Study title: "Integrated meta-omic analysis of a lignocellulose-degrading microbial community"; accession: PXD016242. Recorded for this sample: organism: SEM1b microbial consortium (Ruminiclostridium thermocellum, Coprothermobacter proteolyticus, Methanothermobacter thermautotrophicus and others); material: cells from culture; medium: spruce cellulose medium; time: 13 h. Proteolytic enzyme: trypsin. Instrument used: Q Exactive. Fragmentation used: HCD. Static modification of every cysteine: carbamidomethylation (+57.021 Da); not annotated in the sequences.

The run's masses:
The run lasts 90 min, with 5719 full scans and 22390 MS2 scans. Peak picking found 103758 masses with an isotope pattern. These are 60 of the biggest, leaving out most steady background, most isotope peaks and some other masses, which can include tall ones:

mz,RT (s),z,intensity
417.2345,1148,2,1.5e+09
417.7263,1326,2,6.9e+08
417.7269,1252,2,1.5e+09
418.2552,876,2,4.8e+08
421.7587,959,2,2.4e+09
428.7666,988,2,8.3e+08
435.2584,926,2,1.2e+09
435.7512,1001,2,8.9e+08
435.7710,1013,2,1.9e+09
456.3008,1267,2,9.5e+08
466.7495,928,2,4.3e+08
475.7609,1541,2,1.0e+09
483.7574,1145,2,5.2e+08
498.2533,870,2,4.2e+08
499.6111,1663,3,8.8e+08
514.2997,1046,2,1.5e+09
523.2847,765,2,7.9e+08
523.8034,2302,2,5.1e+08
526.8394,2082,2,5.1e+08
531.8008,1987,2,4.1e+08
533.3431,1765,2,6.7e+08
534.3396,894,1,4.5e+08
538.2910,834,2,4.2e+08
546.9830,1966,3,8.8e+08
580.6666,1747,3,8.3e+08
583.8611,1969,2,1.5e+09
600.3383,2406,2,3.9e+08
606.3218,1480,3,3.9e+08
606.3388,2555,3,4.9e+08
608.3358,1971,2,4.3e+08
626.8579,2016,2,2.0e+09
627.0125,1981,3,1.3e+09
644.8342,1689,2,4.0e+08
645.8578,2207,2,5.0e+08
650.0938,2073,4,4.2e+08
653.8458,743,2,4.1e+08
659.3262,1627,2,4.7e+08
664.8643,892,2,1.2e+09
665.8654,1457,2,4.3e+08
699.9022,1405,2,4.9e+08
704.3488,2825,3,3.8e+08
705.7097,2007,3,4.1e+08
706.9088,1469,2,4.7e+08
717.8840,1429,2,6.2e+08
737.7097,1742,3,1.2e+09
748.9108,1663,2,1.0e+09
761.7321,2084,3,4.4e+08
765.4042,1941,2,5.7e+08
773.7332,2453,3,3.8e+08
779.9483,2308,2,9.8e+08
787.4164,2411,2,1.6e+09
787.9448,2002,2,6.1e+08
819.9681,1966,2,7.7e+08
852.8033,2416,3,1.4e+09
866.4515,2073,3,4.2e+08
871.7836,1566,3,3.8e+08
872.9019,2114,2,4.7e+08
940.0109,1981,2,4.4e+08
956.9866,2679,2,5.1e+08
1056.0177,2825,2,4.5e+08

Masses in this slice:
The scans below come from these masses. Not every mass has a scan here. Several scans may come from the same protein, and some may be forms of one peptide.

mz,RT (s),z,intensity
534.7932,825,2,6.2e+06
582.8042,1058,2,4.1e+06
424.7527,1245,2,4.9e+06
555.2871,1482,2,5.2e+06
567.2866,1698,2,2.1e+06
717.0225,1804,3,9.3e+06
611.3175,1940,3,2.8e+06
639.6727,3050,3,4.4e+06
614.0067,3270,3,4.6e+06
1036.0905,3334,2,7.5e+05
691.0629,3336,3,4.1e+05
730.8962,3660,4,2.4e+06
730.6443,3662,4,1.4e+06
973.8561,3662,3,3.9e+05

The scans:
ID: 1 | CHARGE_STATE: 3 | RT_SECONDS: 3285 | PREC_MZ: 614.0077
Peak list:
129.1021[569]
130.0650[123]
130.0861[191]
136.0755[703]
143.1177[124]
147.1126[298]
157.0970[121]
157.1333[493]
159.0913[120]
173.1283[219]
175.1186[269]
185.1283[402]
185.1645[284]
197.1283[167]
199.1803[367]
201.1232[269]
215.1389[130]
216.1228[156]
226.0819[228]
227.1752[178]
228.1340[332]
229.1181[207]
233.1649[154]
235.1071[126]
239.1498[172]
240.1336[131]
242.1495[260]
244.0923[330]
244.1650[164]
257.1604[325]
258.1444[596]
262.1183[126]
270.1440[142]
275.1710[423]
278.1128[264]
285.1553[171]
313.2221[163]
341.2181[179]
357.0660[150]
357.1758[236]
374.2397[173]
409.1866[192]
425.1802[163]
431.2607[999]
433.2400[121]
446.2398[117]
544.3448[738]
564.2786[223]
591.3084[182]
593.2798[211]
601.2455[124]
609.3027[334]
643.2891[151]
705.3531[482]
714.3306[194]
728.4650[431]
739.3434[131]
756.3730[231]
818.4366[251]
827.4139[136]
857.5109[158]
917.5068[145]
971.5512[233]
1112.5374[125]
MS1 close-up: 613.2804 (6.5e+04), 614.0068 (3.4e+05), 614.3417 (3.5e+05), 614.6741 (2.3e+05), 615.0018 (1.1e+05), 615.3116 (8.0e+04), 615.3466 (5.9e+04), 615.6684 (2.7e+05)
Best candidate: unassigned

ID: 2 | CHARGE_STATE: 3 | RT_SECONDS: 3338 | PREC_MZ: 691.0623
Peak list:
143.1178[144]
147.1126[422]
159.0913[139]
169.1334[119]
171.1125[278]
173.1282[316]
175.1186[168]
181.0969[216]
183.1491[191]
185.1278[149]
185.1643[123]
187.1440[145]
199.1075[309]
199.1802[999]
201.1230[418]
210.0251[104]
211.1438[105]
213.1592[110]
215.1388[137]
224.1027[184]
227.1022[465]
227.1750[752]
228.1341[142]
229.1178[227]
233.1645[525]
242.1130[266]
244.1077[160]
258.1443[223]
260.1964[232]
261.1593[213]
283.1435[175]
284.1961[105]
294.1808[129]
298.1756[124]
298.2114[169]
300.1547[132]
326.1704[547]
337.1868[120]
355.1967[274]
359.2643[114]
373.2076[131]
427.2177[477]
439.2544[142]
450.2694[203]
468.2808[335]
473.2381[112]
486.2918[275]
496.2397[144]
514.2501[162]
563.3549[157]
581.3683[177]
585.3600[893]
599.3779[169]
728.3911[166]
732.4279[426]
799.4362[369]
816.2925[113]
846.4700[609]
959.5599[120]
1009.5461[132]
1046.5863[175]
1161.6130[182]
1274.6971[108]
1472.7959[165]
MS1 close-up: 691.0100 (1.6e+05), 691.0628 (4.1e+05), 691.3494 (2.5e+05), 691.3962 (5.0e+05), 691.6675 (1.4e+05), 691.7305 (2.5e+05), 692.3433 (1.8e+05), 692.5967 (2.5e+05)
Best candidate: ILASTIPTLDSLNFPEVIK
Chance of being right: 0.99
Source protein: Twitching motility protein (Cthe_0257, A3DC17, Acetivibrio thermocellus)
Annotation:
147.11	y1
260.20	y2
359.26	y3
585.36	y5
732.43	y6
846.47	y7
959.56	y8
1046.59	y9
1161.61	y10
1274.70	y11
1472.80	y13
227.18	b2
298.21	b3
486.29	b5
599.38	b6
728.39	y13-NH3++
468.28	b5-H2O
581.37	b6-H2O
199.18	a2
171.11	internal-PT-CO
173.13	internal-SL-CO
181.10	internal-PT-H2O
183.15	internal-IP-CO
185.13	internal-LA
185.16	internal-VI-CO
187.14	internal-TI-CO
199.11	internal-PT
201.12	internal-SL
211.14	internal-IP
213.16	internal-VI
215.14	internal-TI
227.10	internal-PE
228.13	internal-LN
229.12	internal-LD
326.17	internal-PEV
373.21	internal-LAST
427.22	internal-PTLD
439.25	internal-PEVI
473.24	internal-FPEV
514.25	internal-PTLDS

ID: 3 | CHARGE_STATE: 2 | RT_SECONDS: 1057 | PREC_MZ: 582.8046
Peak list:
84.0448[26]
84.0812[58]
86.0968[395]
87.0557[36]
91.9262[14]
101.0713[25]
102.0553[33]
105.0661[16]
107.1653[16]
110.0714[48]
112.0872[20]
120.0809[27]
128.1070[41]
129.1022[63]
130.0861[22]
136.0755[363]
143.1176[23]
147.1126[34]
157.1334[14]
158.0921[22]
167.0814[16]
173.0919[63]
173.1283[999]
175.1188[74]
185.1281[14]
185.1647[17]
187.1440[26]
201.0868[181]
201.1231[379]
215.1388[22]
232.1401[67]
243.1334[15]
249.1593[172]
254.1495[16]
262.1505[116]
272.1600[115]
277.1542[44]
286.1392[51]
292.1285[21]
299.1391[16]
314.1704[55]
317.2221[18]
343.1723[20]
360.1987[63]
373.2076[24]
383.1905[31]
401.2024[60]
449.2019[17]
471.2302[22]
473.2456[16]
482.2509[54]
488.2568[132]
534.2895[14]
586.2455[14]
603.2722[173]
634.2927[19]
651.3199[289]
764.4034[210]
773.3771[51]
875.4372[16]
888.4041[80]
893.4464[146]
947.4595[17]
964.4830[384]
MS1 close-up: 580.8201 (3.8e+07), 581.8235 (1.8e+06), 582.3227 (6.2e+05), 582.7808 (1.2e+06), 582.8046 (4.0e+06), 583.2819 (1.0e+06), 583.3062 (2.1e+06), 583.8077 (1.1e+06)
Best candidate: SIAELYQQGR
Chance of being right: 0.99
Source protein: Twitching motility protein (Cthe_0257, A3DC17, Acetivibrio thermocellus)
Annotation:
175.12	y1
232.14	y2
360.20	y3
488.26	y4
651.32	y5
764.40	y6
893.45	y7
964.48	y8
201.12	b2
272.16	b3
401.20	b4
158.09	y1-NH3
343.17	y3-NH3
471.23	y4-NH3
634.29	y5-NH3
875.44	y7-H2O
947.46	y8-NH3
254.15	b3-H2O
383.19	b4-H2O
173.13	a2
373.21	a4
157.13	internal-IA-CO
173.09	internal-AE-CO
185.13	internal-IA
201.09	internal-AE
215.14	internal-EL-CO
243.13	internal-EL
249.16	internal-LY-CO
277.15	internal-LY
292.13	internal-YQ
314.17	internal-IAE
84.04	imm. E-H2O
86.10	imm. L/I
101.07	imm. Q
102.06	imm. E
112.09	imm. R-NH3
136.08	imm. Y

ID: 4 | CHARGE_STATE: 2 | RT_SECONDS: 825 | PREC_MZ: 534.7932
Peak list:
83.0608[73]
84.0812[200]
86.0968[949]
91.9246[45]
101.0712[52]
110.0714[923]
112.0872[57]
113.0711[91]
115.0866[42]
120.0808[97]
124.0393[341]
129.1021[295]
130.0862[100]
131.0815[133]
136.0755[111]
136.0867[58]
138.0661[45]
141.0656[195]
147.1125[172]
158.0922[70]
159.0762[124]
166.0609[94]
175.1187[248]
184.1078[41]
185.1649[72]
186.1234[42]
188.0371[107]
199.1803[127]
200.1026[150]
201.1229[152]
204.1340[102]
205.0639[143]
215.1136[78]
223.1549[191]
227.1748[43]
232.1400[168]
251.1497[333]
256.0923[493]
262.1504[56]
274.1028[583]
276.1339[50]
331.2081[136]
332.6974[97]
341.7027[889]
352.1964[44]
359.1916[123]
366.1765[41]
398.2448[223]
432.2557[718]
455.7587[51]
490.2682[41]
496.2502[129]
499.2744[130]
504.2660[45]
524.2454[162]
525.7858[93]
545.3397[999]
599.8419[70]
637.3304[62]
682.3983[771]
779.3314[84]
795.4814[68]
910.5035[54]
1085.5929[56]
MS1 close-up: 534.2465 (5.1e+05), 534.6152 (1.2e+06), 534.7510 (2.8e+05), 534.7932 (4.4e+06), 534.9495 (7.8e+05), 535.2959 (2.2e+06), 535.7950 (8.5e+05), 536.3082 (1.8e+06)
Best candidate: ASDIHLTVGR
Chance of being right: 0.99
Source protein: Twitching motility protein (Cthe_0257, A3DC17, Acetivibrio thermocellus)
Annotation:
175.12	y1
232.14	y2
331.21	y3
432.26	y4
545.34	y5
682.40	y6
341.70	y6++
795.48	y7
398.24	y7++
910.50	y8
455.76	y8++
499.27	y9++
159.08	b2
274.10	b3
524.25	b5
637.33	b6
158.09	y1-NH3
215.11	y2-NH3
332.70	y6-H2O++
490.27	y9-H2O++
141.07	b2-H2O
256.09	b3-H2O
131.08	a2
496.25	a5
525.79	prec-H2O++
201.12	internal-TV
223.15	internal-IH-CO
251.15	internal-IH
352.20	internal-HLT
366.18	internal-DIH
86.10	imm. L/I
110.07	imm. H
112.09	imm. R-NH3

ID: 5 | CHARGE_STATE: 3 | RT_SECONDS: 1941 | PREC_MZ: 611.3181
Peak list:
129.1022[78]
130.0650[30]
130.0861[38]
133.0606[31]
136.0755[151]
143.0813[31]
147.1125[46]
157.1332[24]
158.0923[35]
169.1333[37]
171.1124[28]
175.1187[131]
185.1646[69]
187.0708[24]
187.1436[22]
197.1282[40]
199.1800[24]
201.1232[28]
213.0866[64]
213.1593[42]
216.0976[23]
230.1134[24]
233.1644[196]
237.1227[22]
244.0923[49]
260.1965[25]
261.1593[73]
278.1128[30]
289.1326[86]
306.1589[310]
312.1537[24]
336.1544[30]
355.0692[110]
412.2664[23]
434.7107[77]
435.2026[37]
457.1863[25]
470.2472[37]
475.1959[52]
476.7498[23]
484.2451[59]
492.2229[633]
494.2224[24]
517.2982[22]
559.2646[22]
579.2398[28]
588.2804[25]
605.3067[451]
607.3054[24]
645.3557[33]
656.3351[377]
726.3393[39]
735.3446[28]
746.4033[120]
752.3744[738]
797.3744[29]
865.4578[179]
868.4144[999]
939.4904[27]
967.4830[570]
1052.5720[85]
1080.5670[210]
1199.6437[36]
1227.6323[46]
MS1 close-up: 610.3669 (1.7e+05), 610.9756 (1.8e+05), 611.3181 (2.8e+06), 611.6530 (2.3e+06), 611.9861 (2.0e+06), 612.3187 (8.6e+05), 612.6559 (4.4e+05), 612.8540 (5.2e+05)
Best candidate: AALREDPDVIFIGEMR
Chance of being right: 0.99
Source protein: Twitching motility protein (Cthe_0257, A3DC17, Acetivibrio thermocellus)
Annotation:
175.12	y1
306.16	y2
435.20	y3
492.22	y4
605.31	y5
752.37	y6
865.46	y7
143.08	b2
412.27	b4
656.34	b6
868.41	b8
434.71	b8++
967.48	b9
484.25	b9++
1080.57	b10
1227.63	b11
158.09	y1-NH3
289.13	y2-NH3
475.20	y4-NH3
588.28	y5-NH3
735.34	y6-NH3
939.49	a9
1052.57	a10
1199.64	a11
171.11	internal-IG
185.16	internal-VI-CO
187.07	internal-GE
213.09	internal-DP
213.16	internal-VI
233.16	internal-IF-CO
261.16	internal-IF
312.15	internal-PDV

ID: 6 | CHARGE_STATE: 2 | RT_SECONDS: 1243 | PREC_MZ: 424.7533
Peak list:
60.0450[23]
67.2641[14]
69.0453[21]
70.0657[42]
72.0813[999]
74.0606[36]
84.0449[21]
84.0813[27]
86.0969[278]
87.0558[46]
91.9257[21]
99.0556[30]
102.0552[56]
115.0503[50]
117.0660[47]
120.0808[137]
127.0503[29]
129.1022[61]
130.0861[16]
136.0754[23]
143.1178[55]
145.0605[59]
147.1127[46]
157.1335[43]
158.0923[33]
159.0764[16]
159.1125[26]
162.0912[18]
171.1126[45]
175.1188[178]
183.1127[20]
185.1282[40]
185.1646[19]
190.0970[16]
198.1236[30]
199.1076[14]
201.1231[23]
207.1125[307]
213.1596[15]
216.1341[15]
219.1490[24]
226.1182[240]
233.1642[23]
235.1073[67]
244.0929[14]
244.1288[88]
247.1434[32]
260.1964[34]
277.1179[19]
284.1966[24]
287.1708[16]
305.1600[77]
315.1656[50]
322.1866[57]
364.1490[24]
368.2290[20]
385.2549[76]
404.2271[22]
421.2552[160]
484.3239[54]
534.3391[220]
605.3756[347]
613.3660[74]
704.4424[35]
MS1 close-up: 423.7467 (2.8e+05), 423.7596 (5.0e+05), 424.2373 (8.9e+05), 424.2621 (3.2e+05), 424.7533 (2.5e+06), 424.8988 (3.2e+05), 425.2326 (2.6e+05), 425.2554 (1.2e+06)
Best candidate: GSVAIVFR
Chance of being right: 0.99
Source protein: Twitching motility protein (Cthe_0257, A3DC17, Acetivibrio thermocellus)
Annotation:
175.12	y1
322.19	y2
421.26	y3
534.34	y4
605.38	y5
704.44	y6
145.06	b2
244.13	b3
315.17	b4
158.09	y1-NH3
305.16	y2-NH3
404.23	y3-NH3
127.05	b2-H2O
226.12	b3-H2O
117.07	a2
216.13	a3
287.17	a4
143.12	internal-VA-CO
157.13	internal-AI-CO
171.11	internal-VA
185.13	internal-AI
185.16	internal-IV-CO
213.16	internal-IV
219.15	internal-VF-CO
247.14	internal-VF
284.20	internal-VAI
60.05	imm. S
72.08	imm. V
86.10	imm. L/I
120.08	imm. F

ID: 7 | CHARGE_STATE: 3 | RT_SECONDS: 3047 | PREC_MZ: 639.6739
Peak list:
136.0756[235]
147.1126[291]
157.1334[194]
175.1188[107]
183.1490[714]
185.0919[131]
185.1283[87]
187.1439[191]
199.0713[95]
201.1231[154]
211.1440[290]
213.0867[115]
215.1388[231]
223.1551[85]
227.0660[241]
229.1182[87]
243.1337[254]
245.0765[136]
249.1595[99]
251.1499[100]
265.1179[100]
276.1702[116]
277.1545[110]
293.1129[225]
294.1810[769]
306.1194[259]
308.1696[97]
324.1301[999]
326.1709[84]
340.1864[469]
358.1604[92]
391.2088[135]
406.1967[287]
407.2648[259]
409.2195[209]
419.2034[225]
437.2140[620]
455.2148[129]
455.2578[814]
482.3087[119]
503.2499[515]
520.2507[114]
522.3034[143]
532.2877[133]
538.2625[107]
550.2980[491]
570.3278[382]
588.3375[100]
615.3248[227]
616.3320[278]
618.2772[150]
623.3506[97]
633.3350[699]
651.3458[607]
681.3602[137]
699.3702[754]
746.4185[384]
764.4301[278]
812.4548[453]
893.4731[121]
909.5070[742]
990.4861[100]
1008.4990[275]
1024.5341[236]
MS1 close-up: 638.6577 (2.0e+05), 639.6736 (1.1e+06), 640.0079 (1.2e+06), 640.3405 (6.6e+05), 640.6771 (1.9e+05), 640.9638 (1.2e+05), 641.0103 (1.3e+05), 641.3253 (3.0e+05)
Best candidate: EGHILTLEDPIEYIFK
Chance of being right: 0.99
Source protein: Twitching motility protein (Cthe_0257, A3DC17, Acetivibrio thermocellus)
Annotation:
147.11	y1
294.18	y2
407.26	y3
570.33	y4
699.37	y5
812.45	y6
909.51	y7
455.26	y7++
1024.53	y8
324.13	b3
437.21	b4
550.30	b5
651.35	b6
764.43	b7
893.47	b8
1008.50	b9
276.17	y2-H2O
277.15	y2-NH3
681.36	y5-H2O
306.12	b3-H2O
419.20	b4-H2O
532.29	b5-H2O
633.34	b6-H2O
746.42	b7-H2O
990.49	b9-H2O
409.22	a4
522.30	a5
623.35	a6
183.15	internal-PI-CO
185.09	internal-DP-CO
187.14	internal-LT-CO
211.14	internal-PI
213.09	internal-DP
215.14	internal-LT
223.16	internal-HI-CO
227.07	internal-ED-H2O
243.13	internal-LE
245.08	internal-ED
251.15	internal-HI
265.12	internal-EY-CO
293.11	internal-EY
308.17	internal-GHI
326.17	internal-DPI
340.19	internal-PIE
358.16	internal-LED
406.20	internal-IEY
455.21	internal-LEDP
503.25	internal-PIEY
616.33	internal-PIEYI
136.08	imm. Y

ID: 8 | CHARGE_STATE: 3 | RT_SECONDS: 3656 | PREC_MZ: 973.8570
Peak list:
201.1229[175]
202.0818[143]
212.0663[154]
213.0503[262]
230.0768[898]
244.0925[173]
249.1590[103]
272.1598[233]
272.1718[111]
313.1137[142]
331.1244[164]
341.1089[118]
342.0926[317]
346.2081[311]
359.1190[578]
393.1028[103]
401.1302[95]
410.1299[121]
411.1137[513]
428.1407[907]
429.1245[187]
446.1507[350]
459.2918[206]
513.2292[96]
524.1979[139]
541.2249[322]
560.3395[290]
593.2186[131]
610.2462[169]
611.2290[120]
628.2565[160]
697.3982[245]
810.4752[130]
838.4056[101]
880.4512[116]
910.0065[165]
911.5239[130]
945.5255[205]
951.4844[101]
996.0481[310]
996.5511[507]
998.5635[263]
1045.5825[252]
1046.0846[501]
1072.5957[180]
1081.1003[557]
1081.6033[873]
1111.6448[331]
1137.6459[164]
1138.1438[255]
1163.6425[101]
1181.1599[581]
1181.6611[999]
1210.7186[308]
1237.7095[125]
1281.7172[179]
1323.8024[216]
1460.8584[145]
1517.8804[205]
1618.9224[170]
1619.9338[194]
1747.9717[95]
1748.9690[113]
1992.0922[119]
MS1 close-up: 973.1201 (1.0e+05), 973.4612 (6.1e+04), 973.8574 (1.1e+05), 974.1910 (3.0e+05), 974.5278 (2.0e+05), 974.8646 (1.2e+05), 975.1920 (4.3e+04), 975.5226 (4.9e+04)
Best candidate: DNESISIAVTAAETGHLVLSTLHTLGAAK
Chance of being right: 0.99
Source protein: Twitching motility protein (Cthe_0257, A3DC17, Acetivibrio thermocellus)
Annotation:
346.21	y4
459.29	y5
560.34	y6
697.40	y7
810.48	y8
911.52	y9
998.56	y10
1111.64	y11
1210.72	y12
1323.80	y13
1460.86	y14
1517.88	y15
1618.92	y16
1747.97	y17
910.01	y18++
945.53	y19++
996.05	y20++
1045.58	y21++
1081.10	y22++
1137.65	y23++
1181.16	y24++
1237.71	y25++
230.08	b2
359.12	b3
446.15	b4
201.12	y2-NH3
272.16	y3-NH3
1072.60	y22-NH3++
212.07	b2-H2O
213.05	b2-NH3
341.11	b3-H2O
342.09	b3-NH3
428.14	b4-H2O
429.12	b4-NH3
541.22	b5-H2O
628.26	b6-H2O
202.08	a2
331.12	a3
244.09	internal-NE
996.55	y20++ 13C
1046.08	y21++ 13C
1081.60	y22++ 13C
1138.14	y23++ 13C
1181.66	y24++ 13C
1619.93	y16 13C
1748.97	y17 13C

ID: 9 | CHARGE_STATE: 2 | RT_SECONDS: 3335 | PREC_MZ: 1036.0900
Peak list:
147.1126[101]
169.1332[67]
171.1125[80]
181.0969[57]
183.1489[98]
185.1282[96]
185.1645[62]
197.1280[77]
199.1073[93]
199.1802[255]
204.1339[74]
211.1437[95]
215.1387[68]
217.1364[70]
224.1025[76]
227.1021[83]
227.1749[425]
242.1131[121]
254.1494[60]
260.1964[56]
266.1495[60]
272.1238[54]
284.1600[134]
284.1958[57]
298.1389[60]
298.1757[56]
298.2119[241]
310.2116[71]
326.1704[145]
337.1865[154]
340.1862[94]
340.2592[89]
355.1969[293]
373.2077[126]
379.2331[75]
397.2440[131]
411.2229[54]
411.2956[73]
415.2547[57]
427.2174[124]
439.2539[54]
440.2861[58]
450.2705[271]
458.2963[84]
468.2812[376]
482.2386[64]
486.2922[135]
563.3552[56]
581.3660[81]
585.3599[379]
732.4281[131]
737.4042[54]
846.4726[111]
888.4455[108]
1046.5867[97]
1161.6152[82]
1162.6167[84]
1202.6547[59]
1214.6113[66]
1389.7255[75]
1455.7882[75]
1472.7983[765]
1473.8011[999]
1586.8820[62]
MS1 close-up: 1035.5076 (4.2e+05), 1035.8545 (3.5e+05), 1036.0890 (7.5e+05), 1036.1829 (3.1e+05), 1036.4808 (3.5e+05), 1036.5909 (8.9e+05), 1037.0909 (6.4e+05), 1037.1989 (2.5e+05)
Same neutral mass as scan 2, in a different charge state and at about the same time. Shared peaks include that scan's y1, y2, y5, y6, y7, y9, y10 and y13.
Best candidate: ILASTIPTLDSLNFPEVIK
Chance of being right: 0.99
Source protein: Twitching motility protein (Cthe_0257, A3DC17, Acetivibrio thermocellus)
Annotation:
147.11	y1
260.20	y2
585.36	y5
732.43	y6
846.47	y7
1046.59	y9
1161.62	y10
1472.80	y13
227.17	b2
298.21	b3
486.29	b5
468.28	b5-H2O
581.37	b6-H2O
199.18	a2
458.30	a5
326.17	internal-PEV
373.21	internal-LAST
427.22	internal-PTLD
439.25	internal-PEVI
1162.62	y10 13C
1473.80	y13 13C

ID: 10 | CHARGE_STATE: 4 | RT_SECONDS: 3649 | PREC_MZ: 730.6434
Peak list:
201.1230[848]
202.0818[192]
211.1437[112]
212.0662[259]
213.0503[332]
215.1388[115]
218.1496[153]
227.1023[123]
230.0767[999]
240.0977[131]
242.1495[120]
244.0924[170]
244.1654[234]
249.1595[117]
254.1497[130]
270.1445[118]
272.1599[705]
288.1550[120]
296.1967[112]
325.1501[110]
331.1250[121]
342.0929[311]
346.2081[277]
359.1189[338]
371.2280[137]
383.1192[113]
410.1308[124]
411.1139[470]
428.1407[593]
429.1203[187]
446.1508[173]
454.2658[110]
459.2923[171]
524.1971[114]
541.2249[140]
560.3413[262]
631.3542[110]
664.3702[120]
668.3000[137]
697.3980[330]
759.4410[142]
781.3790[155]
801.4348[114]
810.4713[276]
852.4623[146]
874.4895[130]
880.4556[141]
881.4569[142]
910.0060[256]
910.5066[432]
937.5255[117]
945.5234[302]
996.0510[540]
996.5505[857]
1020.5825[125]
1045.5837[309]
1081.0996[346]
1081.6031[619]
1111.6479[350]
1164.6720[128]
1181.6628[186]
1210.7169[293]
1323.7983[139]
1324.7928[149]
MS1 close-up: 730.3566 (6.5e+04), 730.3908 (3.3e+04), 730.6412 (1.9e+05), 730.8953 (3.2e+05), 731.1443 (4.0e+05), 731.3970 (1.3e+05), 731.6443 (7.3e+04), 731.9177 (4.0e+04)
Same neutral mass as scan 8, at another charge and at about the same time. Shared peaks include scan 8's y11, y12, y13, y18++, y19++, y20++, y21++ and y22++.
Best candidate: DNESISIAVTAAETGHLVLSTLHTLGAAK
Chance of being right: 0.99
Source protein: Twitching motility protein (Cthe_0257, A3DC17, Acetivibrio thermocellus)
Annotation:
218.15	y2
346.21	y4
459.29	y5
560.34	y6
697.40	y7
1111.65	y11
1210.72	y12
1323.80	y13
759.44	y15++
874.49	y17++
910.01	y18++
945.52	y19++
996.05	y20++
664.37	y20+++
1045.58	y21++
1081.10	y22++
230.08	b2
359.12	b3
446.15	b4
201.12	y2-NH3
272.16	y3-NH3
212.07	b2-H2O
213.05	b2-NH3
342.09	b3-NH3
428.14	b4-H2O
429.12	b4-NH3
541.22	b5-H2O
202.08	a2
331.13	a3
215.14	internal-TL
242.15	internal-LGA
244.09	internal-NE
270.14	internal-SIS-H2O
288.16	internal-SIS
371.23	internal-SIAV
910.51	y18++ 13C
996.55	y20++ 13C
1081.60	y22++ 13C
1324.79	y13 13C

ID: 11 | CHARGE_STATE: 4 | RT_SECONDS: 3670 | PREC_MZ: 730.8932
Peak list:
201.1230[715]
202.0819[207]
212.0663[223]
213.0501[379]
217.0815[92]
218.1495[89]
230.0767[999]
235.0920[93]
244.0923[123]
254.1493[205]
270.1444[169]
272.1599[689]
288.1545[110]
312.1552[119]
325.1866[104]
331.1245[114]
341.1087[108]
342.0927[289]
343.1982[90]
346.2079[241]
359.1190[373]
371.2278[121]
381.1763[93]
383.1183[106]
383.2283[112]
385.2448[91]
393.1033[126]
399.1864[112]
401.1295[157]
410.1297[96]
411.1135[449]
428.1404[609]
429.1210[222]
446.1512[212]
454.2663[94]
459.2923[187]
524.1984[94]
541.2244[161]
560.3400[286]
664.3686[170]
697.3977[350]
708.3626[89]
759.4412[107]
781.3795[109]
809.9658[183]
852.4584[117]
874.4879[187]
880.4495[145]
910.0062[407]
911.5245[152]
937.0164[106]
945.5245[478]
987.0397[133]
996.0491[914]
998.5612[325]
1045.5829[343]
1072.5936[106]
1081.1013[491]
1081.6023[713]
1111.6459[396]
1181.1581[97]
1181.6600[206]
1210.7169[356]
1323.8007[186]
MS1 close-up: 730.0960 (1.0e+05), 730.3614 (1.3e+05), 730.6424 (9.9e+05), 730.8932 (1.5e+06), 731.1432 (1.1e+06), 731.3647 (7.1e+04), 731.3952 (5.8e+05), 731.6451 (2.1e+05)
Best candidate: DNESISIAVTAAETGHLVLSTLHTLGAAK at M+1
Chance of being right: 0.99
Source protein: Twitching motility protein (Cthe_0257, A3DC17, Acetivibrio thermocellus)
Annotation:
218.15	y2
346.21	y4
459.29	y5
560.34	y6
697.40	y7
911.52	y9
998.56	y10
1111.65	y11
1210.72	y12
1323.80	y13
759.44	y15++
809.97	y16++
874.49	y17++
910.01	y18++
945.52	y19++
996.05	y20++
664.37	y20+++
1045.58	y21++
1081.10	y22++
1181.16	y24++
230.08	b2
359.12	b3
446.15	b4
201.12	y2-NH3
272.16	y3-NH3
937.02	y19-NH3++
987.04	y20-H2O++
1072.59	y22-NH3++
212.07	b2-H2O
213.05	b2-NH3
341.11	b3-H2O
342.09	b3-NH3
428.14	b4-H2O
429.12	b4-NH3
541.22	b5-H2O
202.08	a2
331.12	a3
217.08	internal-ES
244.09	internal-NE
270.14	internal-SIS-H2O
288.15	internal-SIS
343.20	internal-AVTA
371.23	internal-SIAV
385.24	internal-ISIA
1081.60	y22++ 13C
1181.66	y24++ 13C

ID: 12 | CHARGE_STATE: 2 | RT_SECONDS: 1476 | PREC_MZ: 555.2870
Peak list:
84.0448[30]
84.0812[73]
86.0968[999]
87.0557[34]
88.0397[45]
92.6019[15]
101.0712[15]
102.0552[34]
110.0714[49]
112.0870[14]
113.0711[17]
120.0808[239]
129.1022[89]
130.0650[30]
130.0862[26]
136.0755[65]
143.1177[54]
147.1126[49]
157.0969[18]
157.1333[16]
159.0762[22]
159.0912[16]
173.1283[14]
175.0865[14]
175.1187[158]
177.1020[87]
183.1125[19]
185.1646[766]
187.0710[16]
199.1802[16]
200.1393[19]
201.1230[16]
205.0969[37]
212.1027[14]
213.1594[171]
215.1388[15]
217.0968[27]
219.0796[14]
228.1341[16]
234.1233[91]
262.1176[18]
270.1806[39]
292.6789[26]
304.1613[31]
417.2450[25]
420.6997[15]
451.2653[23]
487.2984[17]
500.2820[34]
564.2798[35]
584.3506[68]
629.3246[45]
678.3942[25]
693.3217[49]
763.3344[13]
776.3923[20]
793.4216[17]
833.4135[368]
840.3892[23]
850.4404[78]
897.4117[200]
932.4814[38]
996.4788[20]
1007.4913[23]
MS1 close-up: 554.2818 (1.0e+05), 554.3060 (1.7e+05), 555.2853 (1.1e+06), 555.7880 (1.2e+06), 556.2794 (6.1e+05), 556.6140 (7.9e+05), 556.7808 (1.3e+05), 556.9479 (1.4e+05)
Best candidate: unassigned

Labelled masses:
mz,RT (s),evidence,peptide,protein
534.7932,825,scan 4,ASDIHLTVGR,Twitching motility protein (A3DC17)
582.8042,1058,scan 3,SIAELYQQGR,Twitching motility protein (A3DC17)
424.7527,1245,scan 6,GSVAIVFR,Twitching motility protein (A3DC17)
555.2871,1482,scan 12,not assigned,-
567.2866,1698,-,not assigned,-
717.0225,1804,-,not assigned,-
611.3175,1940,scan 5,AALREDPDVIFIGEMR,Twitching motility protein (A3DC17)
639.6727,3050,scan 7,EGHILTLEDPIEYIFK,Twitching motility protein (A3DC17)
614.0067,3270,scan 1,not assigned,-
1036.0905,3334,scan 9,ILASTIPTLDSLNFPEVIK,Twitching motility protein (A3DC17)
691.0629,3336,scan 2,ILASTIPTLDSLNFPEVIK,Twitching motility protein (A3DC17)
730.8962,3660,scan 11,DNESISIAVTAAETGHLVLSTLHTLGAAK at M+1,Twitching motility protein (A3DC17)
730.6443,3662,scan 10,DNESISIAVTAAETGHLVLSTLHTLGAAK,Twitching motility protein (A3DC17)
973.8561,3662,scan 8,DNESISIAVTAAETGHLVLSTLHTLGAAK,Twitching motility protein (A3DC17)

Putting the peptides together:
- Scans 2, 3, 4, 5, 6, 7, 8, 9, 10 and 11: 7 peptides of Twitching motility protein (Cthe_0257, A3DC17, Acetivibrio thermocellus). These scans cover residues 15-24, 90-116, 152-167, 191-235 and 320-329 of its 350 residues.